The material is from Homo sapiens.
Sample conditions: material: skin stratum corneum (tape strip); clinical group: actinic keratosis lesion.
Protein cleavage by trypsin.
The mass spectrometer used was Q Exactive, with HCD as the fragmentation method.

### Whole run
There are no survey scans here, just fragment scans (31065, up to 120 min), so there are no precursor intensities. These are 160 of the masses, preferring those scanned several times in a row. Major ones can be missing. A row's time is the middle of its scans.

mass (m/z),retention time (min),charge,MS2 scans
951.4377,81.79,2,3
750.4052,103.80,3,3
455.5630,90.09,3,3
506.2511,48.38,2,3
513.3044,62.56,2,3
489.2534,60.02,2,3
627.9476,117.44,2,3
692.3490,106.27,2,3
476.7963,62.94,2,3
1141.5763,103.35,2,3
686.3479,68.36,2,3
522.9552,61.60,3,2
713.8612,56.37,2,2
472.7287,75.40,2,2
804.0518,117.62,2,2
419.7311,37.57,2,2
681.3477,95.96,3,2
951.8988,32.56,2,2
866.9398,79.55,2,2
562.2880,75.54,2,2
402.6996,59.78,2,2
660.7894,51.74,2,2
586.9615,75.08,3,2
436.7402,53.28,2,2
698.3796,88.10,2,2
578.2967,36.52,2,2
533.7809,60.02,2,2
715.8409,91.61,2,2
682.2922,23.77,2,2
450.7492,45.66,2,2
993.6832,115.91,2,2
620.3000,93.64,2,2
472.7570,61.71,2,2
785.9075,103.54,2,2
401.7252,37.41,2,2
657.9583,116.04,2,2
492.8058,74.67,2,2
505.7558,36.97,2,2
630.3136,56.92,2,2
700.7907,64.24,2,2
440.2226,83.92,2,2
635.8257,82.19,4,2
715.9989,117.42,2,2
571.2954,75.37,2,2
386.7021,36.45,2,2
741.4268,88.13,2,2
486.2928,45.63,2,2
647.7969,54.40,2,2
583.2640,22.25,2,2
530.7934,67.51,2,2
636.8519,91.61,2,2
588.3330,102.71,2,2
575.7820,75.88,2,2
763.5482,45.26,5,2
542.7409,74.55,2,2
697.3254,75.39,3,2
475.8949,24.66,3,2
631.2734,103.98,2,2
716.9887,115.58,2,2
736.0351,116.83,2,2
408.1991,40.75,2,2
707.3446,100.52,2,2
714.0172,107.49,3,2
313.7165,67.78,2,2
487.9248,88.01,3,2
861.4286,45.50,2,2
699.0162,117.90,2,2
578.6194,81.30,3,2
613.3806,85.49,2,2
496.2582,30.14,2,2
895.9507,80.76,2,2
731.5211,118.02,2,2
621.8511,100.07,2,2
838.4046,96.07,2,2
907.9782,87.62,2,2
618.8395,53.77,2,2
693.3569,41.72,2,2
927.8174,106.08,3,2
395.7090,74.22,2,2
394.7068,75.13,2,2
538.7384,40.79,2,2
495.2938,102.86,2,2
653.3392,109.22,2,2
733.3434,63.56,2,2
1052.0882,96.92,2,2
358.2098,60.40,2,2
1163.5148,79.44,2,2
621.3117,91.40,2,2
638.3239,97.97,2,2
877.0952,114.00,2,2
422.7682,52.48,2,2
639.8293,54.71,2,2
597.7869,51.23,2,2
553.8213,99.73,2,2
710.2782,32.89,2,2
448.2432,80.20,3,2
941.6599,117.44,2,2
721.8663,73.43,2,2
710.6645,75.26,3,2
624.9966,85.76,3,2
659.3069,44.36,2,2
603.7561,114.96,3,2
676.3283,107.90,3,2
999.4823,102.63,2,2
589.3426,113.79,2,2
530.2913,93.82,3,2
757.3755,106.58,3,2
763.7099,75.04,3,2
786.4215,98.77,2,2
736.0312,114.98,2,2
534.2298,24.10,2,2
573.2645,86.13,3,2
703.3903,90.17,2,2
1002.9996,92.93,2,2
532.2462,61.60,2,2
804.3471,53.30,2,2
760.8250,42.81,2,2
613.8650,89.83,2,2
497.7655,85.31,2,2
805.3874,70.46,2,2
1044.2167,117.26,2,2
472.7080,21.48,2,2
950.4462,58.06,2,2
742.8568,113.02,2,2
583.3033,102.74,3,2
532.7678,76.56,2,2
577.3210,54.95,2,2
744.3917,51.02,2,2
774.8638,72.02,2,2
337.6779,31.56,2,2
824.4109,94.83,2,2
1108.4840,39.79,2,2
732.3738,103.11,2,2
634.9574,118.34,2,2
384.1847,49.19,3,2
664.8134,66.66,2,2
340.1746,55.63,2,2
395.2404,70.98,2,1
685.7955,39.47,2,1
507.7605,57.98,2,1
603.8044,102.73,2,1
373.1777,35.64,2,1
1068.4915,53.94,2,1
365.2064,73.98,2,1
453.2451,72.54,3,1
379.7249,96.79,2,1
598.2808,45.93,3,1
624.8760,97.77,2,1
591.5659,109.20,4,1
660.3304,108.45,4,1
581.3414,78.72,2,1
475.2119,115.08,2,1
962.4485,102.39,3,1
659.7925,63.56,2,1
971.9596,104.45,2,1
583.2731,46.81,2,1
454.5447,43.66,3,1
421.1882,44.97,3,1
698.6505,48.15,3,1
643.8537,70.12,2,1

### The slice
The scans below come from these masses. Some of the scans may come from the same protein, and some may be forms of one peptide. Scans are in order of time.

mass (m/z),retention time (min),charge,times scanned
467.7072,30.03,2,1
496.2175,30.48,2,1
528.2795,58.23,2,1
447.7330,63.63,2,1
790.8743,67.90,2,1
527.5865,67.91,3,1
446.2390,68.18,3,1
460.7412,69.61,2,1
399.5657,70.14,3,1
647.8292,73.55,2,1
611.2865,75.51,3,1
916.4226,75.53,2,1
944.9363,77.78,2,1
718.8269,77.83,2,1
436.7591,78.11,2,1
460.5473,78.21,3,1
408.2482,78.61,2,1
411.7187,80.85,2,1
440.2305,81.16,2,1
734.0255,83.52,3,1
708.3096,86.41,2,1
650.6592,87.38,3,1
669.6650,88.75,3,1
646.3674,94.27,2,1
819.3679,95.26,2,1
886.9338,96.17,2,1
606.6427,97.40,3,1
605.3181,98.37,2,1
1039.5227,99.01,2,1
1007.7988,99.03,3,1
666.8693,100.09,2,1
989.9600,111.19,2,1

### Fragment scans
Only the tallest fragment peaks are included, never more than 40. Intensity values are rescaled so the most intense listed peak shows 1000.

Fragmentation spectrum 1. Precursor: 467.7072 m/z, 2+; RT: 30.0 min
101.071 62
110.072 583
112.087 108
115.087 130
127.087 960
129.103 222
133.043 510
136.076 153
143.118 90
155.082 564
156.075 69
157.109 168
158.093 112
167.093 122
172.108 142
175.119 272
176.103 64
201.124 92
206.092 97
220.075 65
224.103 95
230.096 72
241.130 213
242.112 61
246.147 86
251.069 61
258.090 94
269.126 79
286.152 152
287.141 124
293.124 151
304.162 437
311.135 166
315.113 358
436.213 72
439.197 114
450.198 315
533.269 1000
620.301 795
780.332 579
Assigned peaks: {"y1": 175.119, "y4": 436.213, "y5": 533.269, "y6": 620.301, "y7": 780.332, "y8 2+": 439.197, "b2": 155.082, "b3": 315.113, "y1-H2O": 157.109, "y1-NH3": 158.093, "a2": 127.087, "int PC[Carbamidomethyl]-CO": 230.096, "int PC[Carbamidomethyl]": 258.090, "immonium R-NH3": 112.087, "immonium C(cam)": 133.043}
Best hit: GPC[Carbamidomethyl]SPSSSR [99%]

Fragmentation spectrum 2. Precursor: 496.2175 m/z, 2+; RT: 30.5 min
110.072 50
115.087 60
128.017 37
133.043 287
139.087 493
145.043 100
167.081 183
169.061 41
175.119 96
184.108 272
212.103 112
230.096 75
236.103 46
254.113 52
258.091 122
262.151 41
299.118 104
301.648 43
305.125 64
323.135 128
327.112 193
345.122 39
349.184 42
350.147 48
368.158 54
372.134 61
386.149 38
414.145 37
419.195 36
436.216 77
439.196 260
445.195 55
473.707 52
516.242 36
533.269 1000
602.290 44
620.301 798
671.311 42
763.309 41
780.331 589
Compared with scan 1, the neutral mass is about 57.02 Da heavier. The peaks in common include scan 1's y1, y4, y5, y6, y7 and y8 2+. Shifted by that mass: that scan's b2 to 212.103, b3 to 372.134.
Assigned peaks: {"y1": 175.119, "y2": 262.151, "y3": 349.184, "y4": 436.216, "y5": 533.269, "y6": 620.301, "y7": 780.331, "y8 2+": 439.196, "b2": 212.103, "b3": 372.134, "y5-NH3": 516.242, "y6-H2O": 602.290, "y6-H2O 2+": 301.648, "y7-NH3": 763.309, "a2": 184.108, "int PC[Carbamidomethyl]-CO": 230.096, "int PC[Carbamidomethyl]": 258.091, "int PC[Carbamidomethyl]S-H2O": 327.112, "int PC[Carbamidomethyl]S": 345.122, "immonium C(cam)": 133.043}
Best hit: [Carbamidomethyl]-GPC[Carbamidomethyl]SPSSSR [85%]; or something else [15%]

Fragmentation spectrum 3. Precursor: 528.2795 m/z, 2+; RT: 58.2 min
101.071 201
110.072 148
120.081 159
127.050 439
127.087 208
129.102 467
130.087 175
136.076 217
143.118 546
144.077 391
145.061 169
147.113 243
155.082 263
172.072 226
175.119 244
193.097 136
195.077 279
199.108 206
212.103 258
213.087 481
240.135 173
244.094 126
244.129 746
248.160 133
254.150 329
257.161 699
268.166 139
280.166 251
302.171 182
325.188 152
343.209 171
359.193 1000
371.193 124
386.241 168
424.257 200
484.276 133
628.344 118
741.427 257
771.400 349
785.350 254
Assigned peaks: {"y1": 147.113, "y4": 386.241, "y8": 771.400, "b1": 172.072, "y1-H2O": 129.102, "y1-NH3": 130.087, "a1": 144.077, "a2": 257.161, "int PAA": 240.135}
Best hit: [Carbamidomethyl]-NIGVDNPAAK [40%]; or something else [60%]

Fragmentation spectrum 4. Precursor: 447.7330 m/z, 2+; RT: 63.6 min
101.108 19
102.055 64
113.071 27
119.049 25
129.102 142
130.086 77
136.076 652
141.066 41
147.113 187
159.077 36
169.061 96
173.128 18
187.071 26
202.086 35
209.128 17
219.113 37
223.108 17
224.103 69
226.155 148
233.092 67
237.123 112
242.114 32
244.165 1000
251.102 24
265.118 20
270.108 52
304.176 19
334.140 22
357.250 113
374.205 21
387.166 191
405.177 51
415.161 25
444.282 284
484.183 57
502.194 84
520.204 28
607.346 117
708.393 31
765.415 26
Assigned peaks: {"y1": 147.113, "y2": 244.165, "y3": 357.250, "y4": 444.282, "y5": 607.346, "y5 2+": 304.176, "y6": 708.393, "y7": 765.415, "b2": 187.071, "y1-H2O": 129.102, "y1-NH3": 130.086, "y2-H2O": 226.155, "y7-H2O 2+": 374.205, "b2-H2O": 169.061, "b3-H2O": 270.108, "b5-H2O": 520.204, "a1": 102.055, "a2": 159.077, "int YS-CO": 223.108, "int YS-H2O": 233.092, "int TY-CO": 237.123, "int YS": 251.102, "int TY": 265.118, "immonium K": 101.108, "immonium Y": 136.076}
Best hit: EGTYSLPK [99%]

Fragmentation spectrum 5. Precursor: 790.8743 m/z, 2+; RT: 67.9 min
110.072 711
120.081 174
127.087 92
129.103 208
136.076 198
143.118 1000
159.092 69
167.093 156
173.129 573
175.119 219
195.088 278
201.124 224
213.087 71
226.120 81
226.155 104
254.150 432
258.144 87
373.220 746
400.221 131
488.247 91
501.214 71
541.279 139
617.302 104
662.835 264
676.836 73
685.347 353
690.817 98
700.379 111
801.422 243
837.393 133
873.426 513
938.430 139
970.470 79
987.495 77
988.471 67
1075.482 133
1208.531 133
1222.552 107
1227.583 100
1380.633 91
Assigned peaks: {"y1": 175.119, "y3": 373.220, "y4": 488.247, "y7": 873.426, "y9": 1075.482, "y10": 1222.552, "y12": 1380.633, "y12 2+": 690.817, "b2": 201.124, "b3": 258.144, "b11": 1208.531, "a2": 173.129, "int DPC[Carbamidomethyl]K": 501.214, "immonium F": 120.081}
Best hit: SIGTFSDPC[Carbamidomethyl]KDPTR [99%]

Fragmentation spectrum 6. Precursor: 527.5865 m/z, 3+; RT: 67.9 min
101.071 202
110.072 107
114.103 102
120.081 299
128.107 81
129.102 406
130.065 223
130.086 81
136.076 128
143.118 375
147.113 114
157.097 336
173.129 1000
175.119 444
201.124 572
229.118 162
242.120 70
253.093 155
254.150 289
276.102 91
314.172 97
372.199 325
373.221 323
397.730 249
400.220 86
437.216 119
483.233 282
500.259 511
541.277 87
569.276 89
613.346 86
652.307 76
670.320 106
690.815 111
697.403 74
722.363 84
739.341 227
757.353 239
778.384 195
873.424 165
The same neutral mass as scan 5, in a different charge state and at about the same time. Recurring here: that scan's b2, y1, y3, y7 and y12 2+.
Assigned peaks: {"y1": 175.119, "y3": 373.221, "y7": 873.424, "y7 2+": 437.216, "y12 2+": 690.815, "b2": 201.124, "a2": 173.129, "immonium F": 120.081}
Best hit: SIGTFSDPC[Carbamidomethyl]KDPTR [90%]

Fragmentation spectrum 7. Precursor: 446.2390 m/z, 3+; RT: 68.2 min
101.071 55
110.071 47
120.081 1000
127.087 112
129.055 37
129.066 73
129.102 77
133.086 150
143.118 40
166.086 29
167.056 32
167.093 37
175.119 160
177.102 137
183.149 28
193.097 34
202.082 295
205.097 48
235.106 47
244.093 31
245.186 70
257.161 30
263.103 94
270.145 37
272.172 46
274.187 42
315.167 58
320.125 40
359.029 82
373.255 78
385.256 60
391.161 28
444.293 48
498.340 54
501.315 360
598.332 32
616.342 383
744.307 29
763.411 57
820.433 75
Assigned peaks: {"y1": 175.119, "y2": 274.187, "y3": 373.255, "y4": 444.293, "y5": 501.315, "y6": 616.342, "y7": 763.411, "y8": 820.433, "y2-NH3": 257.161, "y6-H2O": 598.332, "int AG-CO": 101.071, "int AG": 129.066, "int GF-CO": 177.102, "int GF": 205.097, "int FD-CO": 235.106, "int DGA": 244.093, "int FD": 263.103, "int GFD": 320.125, "int AGFD": 391.161, "immonium F": 120.081}
Best hit: C[Carbamidomethyl]RKAGFDGAVVR picked at isotope +1 [99%]

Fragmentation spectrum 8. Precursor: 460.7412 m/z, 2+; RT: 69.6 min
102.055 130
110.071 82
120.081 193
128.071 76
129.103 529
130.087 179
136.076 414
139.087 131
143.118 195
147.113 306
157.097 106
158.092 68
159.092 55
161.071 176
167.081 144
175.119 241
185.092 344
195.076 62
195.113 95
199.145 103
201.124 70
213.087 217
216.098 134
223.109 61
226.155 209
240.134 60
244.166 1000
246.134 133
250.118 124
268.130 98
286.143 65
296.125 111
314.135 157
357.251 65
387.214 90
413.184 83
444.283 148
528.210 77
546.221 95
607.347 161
Compared with scan 4, this peptide measures about 26.02 Da heavier. Shared peaks include that scan's y1, y2, y3, y4 and y5. Moved by the same mass: scan 4's b2 to 213.087.
Assigned peaks: {"y1": 147.113, "y2": 244.166, "y3": 357.251, "y4": 444.283, "y5": 607.347, "b2": 213.087, "b3": 314.135, "y1-H2O": 129.103, "y1-NH3": 130.087, "y2-H2O": 226.155, "b2-H2O": 195.076, "b3-H2O": 296.125, "b5-H2O": 546.221, "a1": 128.071, "a2": 185.092, "a3": 286.143, "int SL": 201.124, "immonium E": 102.055, "immonium Y": 136.076}
Best hit: [Delta:H(2)C(2)]-EGTYSLPK [85%]; or something else [15%]

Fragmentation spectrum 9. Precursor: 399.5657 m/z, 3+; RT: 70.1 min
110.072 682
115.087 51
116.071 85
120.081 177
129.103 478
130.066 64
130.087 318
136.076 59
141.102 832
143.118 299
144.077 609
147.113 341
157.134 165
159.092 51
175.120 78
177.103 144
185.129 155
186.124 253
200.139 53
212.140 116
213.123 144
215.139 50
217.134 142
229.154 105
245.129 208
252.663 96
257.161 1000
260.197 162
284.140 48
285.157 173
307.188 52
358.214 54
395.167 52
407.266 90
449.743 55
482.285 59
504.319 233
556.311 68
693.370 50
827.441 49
Assigned peaks: {"y1": 147.113, "y2": 260.197, "y3": 407.266, "y4": 504.319, "y4 2+": 252.663, "y7": 827.441, "y8 2+": 449.743, "b1": 186.124, "b5": 556.311, "b6": 693.370, "y1-H2O": 129.103, "y1-NH3": 130.087, "b2-H2O 2+": 141.102, "b4-H2O 2+": 212.140, "int LA-CO": 157.134, "int LA": 185.129, "int PF-CO": 217.134, "int PF": 245.129, "int PFL": 358.214, "int AADH": 395.167, "immonium H": 110.072, "immonium F": 120.081}
Best hit: [Carbamidomethyl]-KLAADHPFLK [85%]; or K[Carbamidomethyl]LAADHPFLK [5%]
The doubt is over which residue is modified.

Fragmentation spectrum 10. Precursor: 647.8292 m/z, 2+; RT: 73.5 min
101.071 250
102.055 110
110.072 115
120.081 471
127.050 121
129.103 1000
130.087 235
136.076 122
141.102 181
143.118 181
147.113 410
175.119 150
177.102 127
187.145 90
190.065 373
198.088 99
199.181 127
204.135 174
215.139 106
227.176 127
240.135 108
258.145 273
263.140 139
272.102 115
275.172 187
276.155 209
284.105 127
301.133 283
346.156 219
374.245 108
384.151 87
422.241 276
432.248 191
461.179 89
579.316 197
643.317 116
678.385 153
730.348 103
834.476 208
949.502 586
Assigned peaks: {"y1": 147.113, "y2": 276.155, "y4": 432.248, "y5": 579.316, "y6": 678.385, "y8": 834.476, "y9": 949.502, "b2": 346.156, "b3": 461.179, "y1-H2O": 129.103, "y1-NH3": 130.087, "y2-H2O": 258.145, "a1": 190.065, "immonium E": 102.055, "immonium F": 120.081}
Best hit: [Carbamidomethyl]-C[Carbamidomethyl]KDGVVFGVEK [75%]; or something else [25%]

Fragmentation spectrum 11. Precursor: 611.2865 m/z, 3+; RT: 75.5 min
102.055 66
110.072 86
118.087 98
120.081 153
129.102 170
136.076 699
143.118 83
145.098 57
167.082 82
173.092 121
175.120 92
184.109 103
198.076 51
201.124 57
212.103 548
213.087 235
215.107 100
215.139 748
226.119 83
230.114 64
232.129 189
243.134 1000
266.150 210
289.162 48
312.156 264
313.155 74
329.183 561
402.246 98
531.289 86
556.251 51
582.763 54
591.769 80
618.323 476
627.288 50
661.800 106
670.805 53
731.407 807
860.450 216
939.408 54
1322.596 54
Assigned peaks: {"y1": 118.087, "y2": 232.129, "y3": 329.183, "b8": 939.408, "b10 2+": 556.251, "b11 2+": 591.769, "b12 2+": 627.288, "b13 2+": 670.805, "y3-NH3": 312.156, "b2-H2O": 226.119, "b11-H2O 2+": 582.763, "b13-H2O": 1322.596, "b13-H2O 2+": 661.800, "int AAS-H2O": 212.103, "int AAS": 230.114, "immonium H": 110.072, "immonium Y": 136.076}
Best hit: DKNNHC[Carbamidomethyl]GIATAASYPNV [99%]

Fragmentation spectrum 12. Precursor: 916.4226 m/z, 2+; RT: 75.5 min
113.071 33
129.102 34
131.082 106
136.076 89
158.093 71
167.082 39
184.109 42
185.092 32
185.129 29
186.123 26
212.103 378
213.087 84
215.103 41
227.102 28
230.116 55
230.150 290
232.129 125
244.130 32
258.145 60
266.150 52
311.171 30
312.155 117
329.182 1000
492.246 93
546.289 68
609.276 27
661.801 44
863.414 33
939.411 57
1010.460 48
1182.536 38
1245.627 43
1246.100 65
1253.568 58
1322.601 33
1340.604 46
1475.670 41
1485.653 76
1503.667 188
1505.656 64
Same neutral mass as scan 11, at another charge and at about the same time. Recurring here: that scan's b8, y2 and y3.
Assigned peaks: {"y2": 232.129, "y3": 329.182, "y4": 492.246, "b2": 244.130, "b5": 609.276, "b8": 939.411, "b11": 1182.536, "b12": 1253.568, "b13": 1340.604, "b14": 1503.667, "y2-NH3": 215.103, "y3-H2O": 311.171, "y3-NH3": 312.155, "b2-NH3": 227.102, "b13-H2O": 1322.601, "b13-H2O 2+": 661.801, "b14-H2O": 1485.653, "a14": 1475.670, "int PN-CO": 184.109, "int IA": 185.129, "int PN": 212.103, "int AAS": 230.116, "immonium Y": 136.076}
Best hit: DKNNHC[Carbamidomethyl]GIATAASYPNV [99%]

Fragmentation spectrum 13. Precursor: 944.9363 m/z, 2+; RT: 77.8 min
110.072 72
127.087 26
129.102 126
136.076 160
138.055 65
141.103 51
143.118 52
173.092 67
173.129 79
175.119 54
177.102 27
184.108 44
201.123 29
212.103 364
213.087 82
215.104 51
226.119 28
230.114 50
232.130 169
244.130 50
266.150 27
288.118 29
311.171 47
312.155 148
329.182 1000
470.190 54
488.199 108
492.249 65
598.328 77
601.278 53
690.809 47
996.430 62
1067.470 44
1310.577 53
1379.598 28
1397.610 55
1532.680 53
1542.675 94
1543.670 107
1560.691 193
Assigned peaks: {"y2": 232.130, "y3": 329.182, "y4": 492.249, "b2": 244.130, "b8": 996.430, "b9": 1067.470, "b12": 1310.577, "b13": 1397.610, "b14": 1560.691, "y2-NH3": 215.104, "y3-H2O": 311.171, "y3-NH3": 312.155, "b2-H2O": 226.119, "b13-H2O": 1379.598, "b13-NH3 2+": 690.809, "b14-H2O": 1542.675, "b14-NH3": 1543.670, "int AT": 173.092, "int PN-CO": 184.108, "int PN": 212.103, "int AAS": 230.114, "immonium H": 110.072, "immonium Y": 136.076}
Best hit: DKNNH[Carbamidomethyl]C[Carbamidomethyl]GIATAASYPNV [30%]; or something else [70%]

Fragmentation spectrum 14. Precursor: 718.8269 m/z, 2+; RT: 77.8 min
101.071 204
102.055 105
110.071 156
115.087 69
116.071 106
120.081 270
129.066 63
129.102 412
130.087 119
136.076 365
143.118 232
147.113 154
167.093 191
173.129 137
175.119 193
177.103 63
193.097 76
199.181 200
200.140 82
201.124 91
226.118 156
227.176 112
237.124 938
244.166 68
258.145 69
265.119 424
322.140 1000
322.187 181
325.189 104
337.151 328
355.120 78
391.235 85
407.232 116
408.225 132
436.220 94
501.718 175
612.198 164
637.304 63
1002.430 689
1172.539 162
Assigned peaks: {"y1": 147.113, "y3": 391.235, "y7": 1002.430, "y7 2+": 501.718, "y9": 1172.539, "b2": 265.119, "b3": 322.140, "y1-H2O": 129.102, "y1-NH3": 130.087, "a2": 237.124, "int C[Carbamidomethyl]H[Carbamidomethyl]": 355.120, "immonium H": 110.071, "immonium F": 120.081, "immonium Y": 136.076}
Best hit: TYGLPC[Carbamidomethyl]H[Carbamidomethyl]C[Carbamidomethyl]PFK [75%]; or something else [25%]

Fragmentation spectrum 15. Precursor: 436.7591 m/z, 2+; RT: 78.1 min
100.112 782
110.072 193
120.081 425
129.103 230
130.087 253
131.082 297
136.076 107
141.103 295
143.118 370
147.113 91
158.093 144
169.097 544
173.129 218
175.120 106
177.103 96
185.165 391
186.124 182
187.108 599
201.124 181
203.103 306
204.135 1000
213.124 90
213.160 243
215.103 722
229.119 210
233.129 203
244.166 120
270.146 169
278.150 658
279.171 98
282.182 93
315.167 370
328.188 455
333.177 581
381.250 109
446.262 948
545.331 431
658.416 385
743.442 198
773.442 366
Assigned peaks: {"y1": 147.113, "y2": 333.177, "y3": 446.262, "y4": 545.331, "y5": 658.416, "y6": 773.442, "b2": 215.103, "b3": 328.188, "y1-H2O": 129.103, "y1-NH3": 130.087, "y2-H2O": 315.167, "a2": 187.108}
Best hit: VDLVLE[Carbamidomethyl]K [55%]; or VDLVLEK[Carbamidomethyl] [20%]; or something else [25%]
The doubt is over which residue is modified.

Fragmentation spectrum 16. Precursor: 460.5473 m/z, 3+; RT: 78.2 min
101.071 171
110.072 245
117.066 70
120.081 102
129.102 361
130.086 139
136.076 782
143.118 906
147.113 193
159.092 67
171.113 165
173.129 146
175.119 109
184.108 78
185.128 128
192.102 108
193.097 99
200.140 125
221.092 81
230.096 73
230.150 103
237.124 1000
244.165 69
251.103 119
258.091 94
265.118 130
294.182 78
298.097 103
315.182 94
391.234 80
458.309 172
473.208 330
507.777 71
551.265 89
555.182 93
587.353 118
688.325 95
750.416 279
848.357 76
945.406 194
Assigned peaks: {"y1": 147.113, "y2": 294.182, "y3": 391.234, "y4": 551.265, "y5": 688.325, "y6": 848.357, "y7": 945.406, "y7 2+": 473.208, "b2": 265.118, "y1-H2O": 129.102, "y1-NH3": 130.086, "a2": 237.124, "int GL-CO": 143.118, "int GL": 171.113, "int YG-CO": 193.097, "int YG": 221.092, "int PC[Carbamidomethyl]-CO": 230.096, "int PC[Carbamidomethyl]": 258.091, "int C[Carbamidomethyl]H": 298.097, "int PC[Carbamidomethyl]HC[Carbamidomethyl]": 555.182, "immonium H": 110.072, "immonium F": 120.081, "immonium Y": 136.076}
Best hit: TYGLPC[Carbamidomethyl]HC[Carbamidomethyl]PFK [99%]

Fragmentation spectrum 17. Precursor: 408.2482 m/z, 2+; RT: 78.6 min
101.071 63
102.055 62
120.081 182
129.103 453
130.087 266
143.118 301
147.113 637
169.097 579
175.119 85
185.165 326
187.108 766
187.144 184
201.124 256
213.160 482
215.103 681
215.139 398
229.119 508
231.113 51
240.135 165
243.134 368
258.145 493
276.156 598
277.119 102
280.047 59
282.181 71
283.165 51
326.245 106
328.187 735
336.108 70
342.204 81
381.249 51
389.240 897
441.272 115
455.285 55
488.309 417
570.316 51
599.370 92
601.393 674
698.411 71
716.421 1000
Assigned peaks: {"y1": 147.113, "y2": 276.156, "y3": 389.240, "y4": 488.309, "y5": 601.393, "y6": 716.421, "b2": 215.103, "b3": 328.187, "y1-H2O": 129.103, "y1-NH3": 130.087, "y2-H2O": 258.145, "y6-H2O": 698.411, "a2": 187.108, "int LV-CO": 185.165, "int DL-CO": 201.124, "int LV": 213.160, "int LE-CO": 215.139, "int DL": 229.119, "int LE": 243.134, "int LVL": 326.245, "int VLE": 342.204, "int DLVL": 441.272, "int LVLE": 455.285, "immonium E": 102.055}
Best hit: VDLVLEK [98%]

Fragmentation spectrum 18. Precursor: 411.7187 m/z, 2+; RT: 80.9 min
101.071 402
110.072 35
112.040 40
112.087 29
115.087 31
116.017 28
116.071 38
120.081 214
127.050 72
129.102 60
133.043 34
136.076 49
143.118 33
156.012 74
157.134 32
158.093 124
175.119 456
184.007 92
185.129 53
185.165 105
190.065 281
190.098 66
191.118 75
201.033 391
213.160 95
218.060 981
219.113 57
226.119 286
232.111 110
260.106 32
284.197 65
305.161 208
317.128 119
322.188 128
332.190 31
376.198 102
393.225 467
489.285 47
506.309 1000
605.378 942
Assigned peaks: {"y1": 175.119, "y2": 322.188, "y3": 393.225, "y4": 506.309, "y5": 605.378, "b2": 218.060, "b3": 317.128, "y1-NH3": 158.093, "y2-NH3": 305.161, "y3-NH3": 376.198, "y4-NH3": 489.285, "a2": 190.065, "int LA-CO": 157.134, "int LA": 185.129, "int VL-CO": 185.165, "int AF-CO": 191.118, "int VL": 213.160, "int AF": 219.113, "int C[Carbamidomethyl]V-CO": 232.111, "int C[Carbamidomethyl]V": 260.106, "int VLA": 284.197, "immonium R-NH3": 112.087, "immonium F": 120.081, "immonium C(cam)": 133.043}
Best hit: GC[Carbamidomethyl]VLAFR [95%]

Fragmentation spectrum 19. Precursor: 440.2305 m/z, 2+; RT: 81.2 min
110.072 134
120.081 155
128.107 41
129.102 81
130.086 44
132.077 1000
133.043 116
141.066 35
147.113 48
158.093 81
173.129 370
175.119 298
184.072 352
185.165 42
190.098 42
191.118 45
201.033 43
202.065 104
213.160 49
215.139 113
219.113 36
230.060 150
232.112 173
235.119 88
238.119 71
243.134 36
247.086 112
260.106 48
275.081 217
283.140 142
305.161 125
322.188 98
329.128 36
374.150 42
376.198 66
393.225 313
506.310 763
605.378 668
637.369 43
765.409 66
Against scan 18, the neutral mass is about 57.02 Da heavier. The peaks in common include scan 18's y1, y2, y3, y4 and y5. Shifted by that mass: that scan's b2 to 275.081, b3 to 374.150.
Assigned peaks: {"y1": 175.119, "y2": 322.188, "y3": 393.225, "y4": 506.310, "y5": 605.378, "y6": 765.409, "b2": 275.081, "b3": 374.150, "y1-NH3": 158.093, "y2-NH3": 305.161, "y3-NH3": 376.198, "a2": 247.086, "int VL-CO": 185.165, "int AF-CO": 191.118, "int VL": 213.160, "int AF": 219.113, "int C[Carbamidomethyl]V-CO": 232.112, "int C[Carbamidomethyl]V": 260.106, "immonium F": 120.081, "immonium C(cam)": 133.043}
Best hit: [Carbamidomethyl]-GC[Carbamidomethyl]VLAFR [90%]

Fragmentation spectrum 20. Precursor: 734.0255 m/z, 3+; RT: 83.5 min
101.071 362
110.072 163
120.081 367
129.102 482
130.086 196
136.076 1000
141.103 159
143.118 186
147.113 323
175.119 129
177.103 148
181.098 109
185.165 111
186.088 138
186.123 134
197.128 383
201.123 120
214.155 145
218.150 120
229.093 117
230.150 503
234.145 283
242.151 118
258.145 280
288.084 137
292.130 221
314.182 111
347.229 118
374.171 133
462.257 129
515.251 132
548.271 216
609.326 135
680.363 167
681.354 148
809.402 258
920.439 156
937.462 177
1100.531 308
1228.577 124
Assigned peaks: {"y1": 147.113, "y2": 234.145, "y3": 347.229, "y4": 462.257, "y5": 609.326, "y6": 680.363, "y7": 809.402, "y8": 937.462, "y11": 1228.577, "b1": 186.123, "b2": 314.182, "b9 2+": 515.251, "b10": 1100.531, "y1-H2O": 129.102, "y1-NH3": 130.086, "y8-NH3": 920.439, "int QG": 186.088, "int IS": 201.123, "int YQ": 292.130, "immonium Q": 101.071, "immonium F": 120.081, "immonium Y": 136.076}
Best hit: [Carbamidomethyl]-KQTIDNSQGAYQEAFDISK [90%]

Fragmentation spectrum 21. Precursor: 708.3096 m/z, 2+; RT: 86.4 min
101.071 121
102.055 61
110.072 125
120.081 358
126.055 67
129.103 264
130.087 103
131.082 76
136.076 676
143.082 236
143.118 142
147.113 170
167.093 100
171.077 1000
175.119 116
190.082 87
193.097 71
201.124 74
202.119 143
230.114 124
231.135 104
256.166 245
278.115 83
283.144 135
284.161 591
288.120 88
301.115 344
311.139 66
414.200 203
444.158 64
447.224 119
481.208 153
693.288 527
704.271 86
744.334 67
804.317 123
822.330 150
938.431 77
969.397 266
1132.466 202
Assigned peaks: {"y1": 147.113, "y4": 481.208, "y6": 693.288, "y7": 822.330, "y8": 969.397, "y9": 1132.466, "b2": 171.077, "b3": 284.161, "b4": 447.224, "y1-H2O": 129.103, "y1-NH3": 130.087, "y7-H2O": 804.317, "a2": 143.082, "a3": 256.166, "int YF-CO": 283.144, "int YF": 311.139, "immonium E": 102.055, "immonium F": 120.081, "immonium Y": 136.076}
Best hit: [Delta:H(2)C(2)]-SGIYFEPDC[Carbamidomethyl]SSK [85%]; or something else [15%]

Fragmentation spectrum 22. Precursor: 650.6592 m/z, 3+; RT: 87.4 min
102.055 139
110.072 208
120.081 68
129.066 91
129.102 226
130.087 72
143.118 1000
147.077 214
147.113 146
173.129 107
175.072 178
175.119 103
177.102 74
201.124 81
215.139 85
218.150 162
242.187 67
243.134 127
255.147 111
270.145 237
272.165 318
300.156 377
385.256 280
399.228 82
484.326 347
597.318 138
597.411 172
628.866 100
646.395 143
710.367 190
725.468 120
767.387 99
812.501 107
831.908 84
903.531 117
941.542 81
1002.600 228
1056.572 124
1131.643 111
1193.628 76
Assigned peaks: {"y1": 175.119, "y3": 385.256, "y4": 484.326, "y5": 597.411, "y7": 725.468, "y8": 812.501, "y9": 941.542, "y10": 1056.572, "y11": 1193.628, "y11 2+": 597.318, "y13 2+": 710.367, "y14 2+": 767.387, "y15 2+": 831.908, "b2": 175.072, "y2-NH3": 255.147, "b3-H2O": 270.145, "a2": 147.077, "int GA": 129.066, "int SL-CO": 173.129, "int SL": 201.124, "int LE-CO": 215.139, "int LE": 243.134, "immonium E": 102.055, "immonium H": 110.072}
Best hit: SSLENPEHDESGALVLPR [99%]

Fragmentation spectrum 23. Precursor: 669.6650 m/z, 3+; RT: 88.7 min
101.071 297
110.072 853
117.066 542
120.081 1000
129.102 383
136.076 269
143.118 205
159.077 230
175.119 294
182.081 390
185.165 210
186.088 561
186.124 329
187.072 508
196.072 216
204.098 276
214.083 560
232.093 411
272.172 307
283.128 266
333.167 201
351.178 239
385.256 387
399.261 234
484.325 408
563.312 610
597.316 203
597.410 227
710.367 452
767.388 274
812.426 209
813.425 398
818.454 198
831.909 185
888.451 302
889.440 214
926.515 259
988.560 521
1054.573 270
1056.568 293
Compared with scan 22, this peptide measures about 57.02 Da heavier. Shared peaks include scan 22's y3, y4, y5, y10, y11 2+, y13 2+, y14 2+ and y15 2+. Shifted by that mass: scan 22's b2 to 232.093.
Assigned peaks: {"y1": 175.119, "y2": 272.172, "y3": 385.256, "y4": 484.325, "y5": 597.410, "y10": 1056.568, "y11 2+": 597.316, "y13 2+": 710.367, "y14 2+": 767.388, "y15 2+": 831.909, "y16 2+": 888.451, "b2": 232.093, "b2-H2O": 214.083, "a1": 117.066, "a2": 204.098, "immonium H": 110.072}
Best hit: [Carbamidomethyl]-SSLENPEHDESGALVLPR [65%]; or something else [35%]

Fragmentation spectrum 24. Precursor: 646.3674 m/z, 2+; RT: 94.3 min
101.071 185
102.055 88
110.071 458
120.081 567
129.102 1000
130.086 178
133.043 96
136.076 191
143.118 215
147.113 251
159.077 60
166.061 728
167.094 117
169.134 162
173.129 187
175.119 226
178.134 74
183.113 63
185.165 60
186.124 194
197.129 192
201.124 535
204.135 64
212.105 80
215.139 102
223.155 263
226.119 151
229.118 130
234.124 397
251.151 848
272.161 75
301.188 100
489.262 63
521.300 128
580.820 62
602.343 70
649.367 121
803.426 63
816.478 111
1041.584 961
Assigned peaks: {"y1": 175.119, "y4": 489.262, "y5": 602.343, "y7": 816.478, "y9": 1041.584, "y9 2+": 521.300, "b2": 251.151, "y10-H2O 2+": 580.820, "a2": 223.155, "immonium Q": 101.071, "immonium H": 110.071}
Best hit: IHPQTIIAGWR [80%]; or something else [20%]

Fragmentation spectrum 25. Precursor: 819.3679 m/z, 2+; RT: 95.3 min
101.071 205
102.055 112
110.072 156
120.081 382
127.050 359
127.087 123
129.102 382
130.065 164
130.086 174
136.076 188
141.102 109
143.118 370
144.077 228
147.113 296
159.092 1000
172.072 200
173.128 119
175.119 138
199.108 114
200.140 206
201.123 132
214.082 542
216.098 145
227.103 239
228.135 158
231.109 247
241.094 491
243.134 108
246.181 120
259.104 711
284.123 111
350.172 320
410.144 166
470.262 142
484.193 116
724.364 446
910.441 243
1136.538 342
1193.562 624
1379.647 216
Assigned peaks: {"y1": 147.113, "y2": 246.181, "y7": 724.364, "y8": 910.441, "y10": 1136.538, "y11": 1193.562, "y12": 1379.647, "b1": 172.072, "b2": 259.104, "y1-H2O": 129.102, "y1-NH3": 130.086, "b2-H2O": 241.094, "b4-H2O": 484.193, "a1": 144.077, "a2": 231.109, "int PE-CO": 199.108, "int PE": 227.103, "int GPE": 284.123, "immonium E": 102.055, "immonium Y": 136.076, "immonium W": 159.092}
Best hit: [Carbamidomethyl]-NSWGPEWGSNGYVK [80%]; or something else [20%]

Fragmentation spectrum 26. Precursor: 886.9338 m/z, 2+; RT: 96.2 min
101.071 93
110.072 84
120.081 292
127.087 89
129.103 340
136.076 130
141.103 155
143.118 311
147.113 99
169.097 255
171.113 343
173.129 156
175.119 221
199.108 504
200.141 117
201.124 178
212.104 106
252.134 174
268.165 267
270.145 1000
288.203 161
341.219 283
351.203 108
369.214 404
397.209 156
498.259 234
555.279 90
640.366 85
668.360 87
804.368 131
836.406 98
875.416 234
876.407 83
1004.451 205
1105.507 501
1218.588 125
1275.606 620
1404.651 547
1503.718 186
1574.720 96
Assigned peaks: {"y1": 175.119, "y2": 288.203, "y6": 804.368, "y7": 875.416, "y8": 1004.451, "y9": 1105.507, "y10": 1218.588, "y11": 1275.606, "y12": 1404.651, "y13": 1503.718, "y15 2+": 836.406, "b2": 199.108, "b3": 270.145, "b4": 369.214, "b5": 498.259, "b6": 555.279, "b7": 668.360, "b3-H2O": 252.134, "b4-H2O": 351.203, "a2": 171.113, "a4": 341.219, "a7": 640.366, "int PA-CO": 141.103, "int PA": 169.097, "int PAV": 268.165, "int PAVE": 397.209}
Best hit: TPAVEGLTEAEEEELR [99%]

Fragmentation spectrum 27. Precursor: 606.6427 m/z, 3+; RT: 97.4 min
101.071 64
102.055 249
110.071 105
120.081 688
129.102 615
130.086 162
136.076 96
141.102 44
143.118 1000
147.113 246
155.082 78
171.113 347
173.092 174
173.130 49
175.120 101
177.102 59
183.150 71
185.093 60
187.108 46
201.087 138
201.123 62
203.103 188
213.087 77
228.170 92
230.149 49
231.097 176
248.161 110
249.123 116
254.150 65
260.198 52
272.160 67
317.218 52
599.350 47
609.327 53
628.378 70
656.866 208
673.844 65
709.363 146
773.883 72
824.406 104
Assigned peaks: {"y1": 147.113, "y2": 248.161, "y10 2+": 609.327, "y11 2+": 673.844, "y12 2+": 709.363, "y13 2+": 773.883, "y14 2+": 824.406, "b2": 171.113, "b3": 272.160, "y1-H2O": 129.102, "y1-NH3": 130.086, "y2-H2O": 230.149, "b3-H2O": 254.150, "a2": 143.118, "immonium E": 102.055}
Best hit: GLTEAEEEELRAELTK [90%]

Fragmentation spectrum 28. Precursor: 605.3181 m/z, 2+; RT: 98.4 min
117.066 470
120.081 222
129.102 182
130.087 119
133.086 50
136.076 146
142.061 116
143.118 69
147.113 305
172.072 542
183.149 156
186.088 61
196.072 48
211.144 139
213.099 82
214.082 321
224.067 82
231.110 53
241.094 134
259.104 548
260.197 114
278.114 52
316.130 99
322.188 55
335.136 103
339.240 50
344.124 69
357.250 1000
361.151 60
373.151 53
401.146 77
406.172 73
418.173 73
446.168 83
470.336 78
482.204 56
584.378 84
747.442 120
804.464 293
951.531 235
Assigned peaks: {"y1": 147.113, "y2": 260.197, "y3": 357.250, "y4": 470.336, "y5": 584.378, "y6": 747.442, "y7": 804.464, "y8": 951.531, "b2": 259.104, "b3": 406.172, "y1-H2O": 129.102, "y1-NH3": 130.087, "y3-H2O": 339.240, "b2-H2O": 241.094, "b4-NH3": 446.168, "a1": 117.066, "a2": 231.110, "int IP-CO": 183.149, "int IP": 211.144, "int YN": 278.114, "int GYN": 335.136, "int NFGY": 482.204, "immonium F": 120.081, "immonium Y": 136.076}
Best hit: [Carbamidomethyl]-SNFGYNIPLK [70%]; or something else [30%]

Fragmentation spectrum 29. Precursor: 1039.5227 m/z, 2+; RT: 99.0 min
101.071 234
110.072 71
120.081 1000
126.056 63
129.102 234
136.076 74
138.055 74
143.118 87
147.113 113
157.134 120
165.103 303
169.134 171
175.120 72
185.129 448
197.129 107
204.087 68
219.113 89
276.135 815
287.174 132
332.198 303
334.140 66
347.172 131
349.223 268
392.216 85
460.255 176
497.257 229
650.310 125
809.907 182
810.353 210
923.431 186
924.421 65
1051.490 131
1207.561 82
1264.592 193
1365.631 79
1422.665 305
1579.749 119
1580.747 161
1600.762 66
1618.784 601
Assigned peaks: {"y1": 147.113, "y4": 392.216, "y8": 650.310, "y9": 810.353, "y10": 923.431, "y11": 1051.490, "y13": 1207.561, "y14": 1264.592, "y15": 1365.631, "y16": 1422.665, "y18": 1618.784, "y18 2+": 809.907, "b2": 185.129, "b3": 332.198, "b4": 460.255, "y1-H2O": 129.102, "y18-H2O": 1600.762, "a2": 157.134, "int PV-CO": 169.134, "int PV": 197.129, "int AF": 219.113, "int FQ": 276.135, "int AFQ": 347.172, "immonium Q": 101.071, "immonium F": 120.081}
Best hit: IAFQPVGTGGVQLC[Carbamidomethyl]GGGSTGSK [99%]

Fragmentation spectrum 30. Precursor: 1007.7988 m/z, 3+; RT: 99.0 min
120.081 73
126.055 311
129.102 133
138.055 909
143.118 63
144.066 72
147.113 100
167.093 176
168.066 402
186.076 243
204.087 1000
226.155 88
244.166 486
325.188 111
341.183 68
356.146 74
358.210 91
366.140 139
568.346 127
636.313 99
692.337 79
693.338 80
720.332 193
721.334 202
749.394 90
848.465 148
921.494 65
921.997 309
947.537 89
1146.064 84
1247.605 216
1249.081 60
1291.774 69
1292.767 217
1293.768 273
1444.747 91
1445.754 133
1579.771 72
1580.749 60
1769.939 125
Assigned peaks: {"y1": 147.113, "b6": 636.313, "b7": 749.394, "b8": 848.465, "b9": 947.537, "y1-H2O": 129.102, "HexNAc fragment": 138.055, "HexNAc fragment": 144.066, "HexNAc-2H2O": 168.066, "HexNAc-H2O": 186.076, "HexNAc": 204.087, "HexHexNAc": 366.140, "Y0 2+": 1146.064, "Y1 2+": 1247.605, "immonium F": 120.081}
Best hit: NLDHGVLVVGYGFEGANSN[Glycan:HexNAc2Hex2]NSK [90%]

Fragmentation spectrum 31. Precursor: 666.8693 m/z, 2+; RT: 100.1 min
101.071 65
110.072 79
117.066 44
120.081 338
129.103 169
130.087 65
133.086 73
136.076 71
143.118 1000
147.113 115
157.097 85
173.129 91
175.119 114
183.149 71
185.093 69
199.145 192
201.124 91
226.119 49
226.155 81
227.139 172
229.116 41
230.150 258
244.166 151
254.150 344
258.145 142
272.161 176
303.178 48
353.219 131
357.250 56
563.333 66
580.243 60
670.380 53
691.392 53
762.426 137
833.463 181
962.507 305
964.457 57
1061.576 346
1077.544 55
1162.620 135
Assigned peaks: {"y1": 175.119, "y2": 303.178, "y4": 563.333, "y5": 691.392, "y6": 762.426, "y7": 833.463, "y8": 962.507, "y9": 1061.576, "y10": 1162.620, "b2": 272.161, "b2-H2O": 254.150, "b3-H2O": 353.219, "a1": 143.118, "a2": 244.166, "int TV-CO": 173.129, "int TV": 201.124, "int VE": 229.116, "immonium Q": 101.071, "immonium F": 120.081}
Best hit: [Carbamidomethyl]-LTVEAAQFIQR [85%]; or something else [15%]

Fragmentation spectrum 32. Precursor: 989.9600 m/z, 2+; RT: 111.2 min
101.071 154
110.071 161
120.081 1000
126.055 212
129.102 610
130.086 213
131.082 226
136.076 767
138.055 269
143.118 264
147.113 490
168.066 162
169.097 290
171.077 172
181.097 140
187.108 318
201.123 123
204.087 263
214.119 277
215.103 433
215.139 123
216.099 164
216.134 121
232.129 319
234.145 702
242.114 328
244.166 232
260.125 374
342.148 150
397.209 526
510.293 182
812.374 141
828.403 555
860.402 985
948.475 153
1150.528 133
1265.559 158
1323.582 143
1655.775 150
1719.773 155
Assigned peaks: {"y1": 147.113, "y2": 234.145, "y3": 397.209, "y4": 510.293, "y8": 948.475, "y10": 1150.528, "y11": 1265.559, "y15": 1719.773, "y15 2+": 860.402, "b2": 260.125, "y1-H2O": 129.102, "y1-NH3": 130.086, "y2-H2O": 216.134, "y15-CH4SO 2+": 828.403, "b2-H2O": 242.114, "a1": 131.082, "a2": 232.129, "int PPM[Oxidation]": 342.148, "immonium F": 120.081, "immonium Y": 136.076}
Best hit: [Carbamidomethyl]-TTPPM[Oxidation]LDSDGSFFLYSK [70%]; or something else [30%]

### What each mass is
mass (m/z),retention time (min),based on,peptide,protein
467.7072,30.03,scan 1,GPC[Carbamidomethyl]SPSSSR,CDSN
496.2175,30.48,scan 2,[Carbamidomethyl]-GPC[Carbamidomethyl]SPSSSR,CDSN
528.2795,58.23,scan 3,[Carbamidomethyl]-NIGVDNPAAK (only a guess),"CCT2, if the peptide is right"
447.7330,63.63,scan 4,EGTYSLPK,GM2A
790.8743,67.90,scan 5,SIGTFSDPC[Carbamidomethyl]KDPTR,CDSN
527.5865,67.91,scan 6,SIGTFSDPC[Carbamidomethyl]KDPTR,CDSN
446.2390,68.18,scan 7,C[Carbamidomethyl]RKAGFDGAVVR picked at isotope +1,TREX2
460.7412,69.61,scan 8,[Delta:H(2)C(2)]-EGTYSLPK,GM2A
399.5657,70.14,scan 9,[Carbamidomethyl]-KLAADHPFLK (site uncertain),GSDMA
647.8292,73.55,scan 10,[Carbamidomethyl]-C[Carbamidomethyl]KDGVVFGVEK (uncertain),"PSMA3, if the peptide is right"
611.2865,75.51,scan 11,DKNNHC[Carbamidomethyl]GIATAASYPNV,CTSV
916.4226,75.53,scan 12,DKNNHC[Carbamidomethyl]GIATAASYPNV,CTSV
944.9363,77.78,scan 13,DKNNH[Carbamidomethyl]C[Carbamidomethyl]GIATAASYPNV (only a guess),"CTSV, if the peptide is right"
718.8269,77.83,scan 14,TYGLPC[Carbamidomethyl]H[Carbamidomethyl]C[Carbamidomethyl]PFK (uncertain),"GM2A, if the peptide is right"
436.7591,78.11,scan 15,VDLVLE[Carbamidomethyl]K (uncertain),"GM2A, if the peptide is right"
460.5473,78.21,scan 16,TYGLPC[Carbamidomethyl]HC[Carbamidomethyl]PFK,GM2A
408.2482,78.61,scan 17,VDLVLEK,GM2A
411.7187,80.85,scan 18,GC[Carbamidomethyl]VLAFR,GSDMA
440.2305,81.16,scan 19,[Carbamidomethyl]-GC[Carbamidomethyl]VLAFR,GSDMA
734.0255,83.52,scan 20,[Carbamidomethyl]-KQTIDNSQGAYQEAFDISK,YWHAQ
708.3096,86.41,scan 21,[Delta:H(2)C(2)]-SGIYFEPDC[Carbamidomethyl]SSK,CTSV
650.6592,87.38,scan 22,SSLENPEHDESGALVLPR,TREX2
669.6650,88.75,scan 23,[Carbamidomethyl]-SSLENPEHDESGALVLPR (uncertain),"TREX2, if the peptide is right"
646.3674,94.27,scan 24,IHPQTIIAGWR (uncertain),"CCT2, if the peptide is right"
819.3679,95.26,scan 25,[Carbamidomethyl]-NSWGPEWGSNGYVK (uncertain),"CTSV, if the peptide is right"
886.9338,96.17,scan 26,TPAVEGLTEAEEEELR,TPD52L2
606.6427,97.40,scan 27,GLTEAEEEELRAELTK,TPD52L2
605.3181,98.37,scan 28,[Carbamidomethyl]-SNFGYNIPLK (uncertain),"PSMA3, if the peptide is right"
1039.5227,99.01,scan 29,IAFQPVGTGGVQLC[Carbamidomethyl]GGGSTGSK,CDSN
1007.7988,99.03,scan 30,NLDHGVLVVGYGFEGANSN[Glycan:HexNAc2Hex2]NSK,CTSV
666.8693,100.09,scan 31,[Carbamidomethyl]-LTVEAAQFIQR,STS
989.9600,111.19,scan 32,[Carbamidomethyl]-TTPPM[Oxidation]LDSDGSFFLYSK (uncertain),"IGHG3 (or a close relative), if the peptide is right"

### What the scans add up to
- Scans 1, 2, 5, 6 and 29: 3 peptides of Corneodesmosin (CDSN, Q15517). These scans cover residues 34-47 and 367-397 of its 529 residues.
- Scans 4, 8, 16 and 17: 3 peptides of Ganglioside GM2 activator (GM2A, P17900). These scans cover residues 82-88 and 131-149 of its 193 residues. Scans 14 and 15 may belong here too.
- Scans 7 and 22: 2 peptides of Three prime repair exonuclease 2 (TREX2, Q9BQ50). These scans cover residues 38-55 and 88-99 of its 236 residues. Scan 23 may belong here too.
- Scans 9, 18 and 19: 2 peptides of Gasdermin-A (GSDMA, Q96QA5). These scans cover residues 132-141 and 200-206 of its 445 residues.
- Scans 11, 12, 21 and 30: 3 peptides of Cathepsin L2 (CTSV, O60911). These scans cover residues 262-295 and 318-334 of its 334 residues. Scans 13 and 25 may belong here too.
- Scans 26 and 27: 2 peptides of Tumor protein D54 (TPD52L2, O43399). These scans cover residues 35-55 of its 206 residues.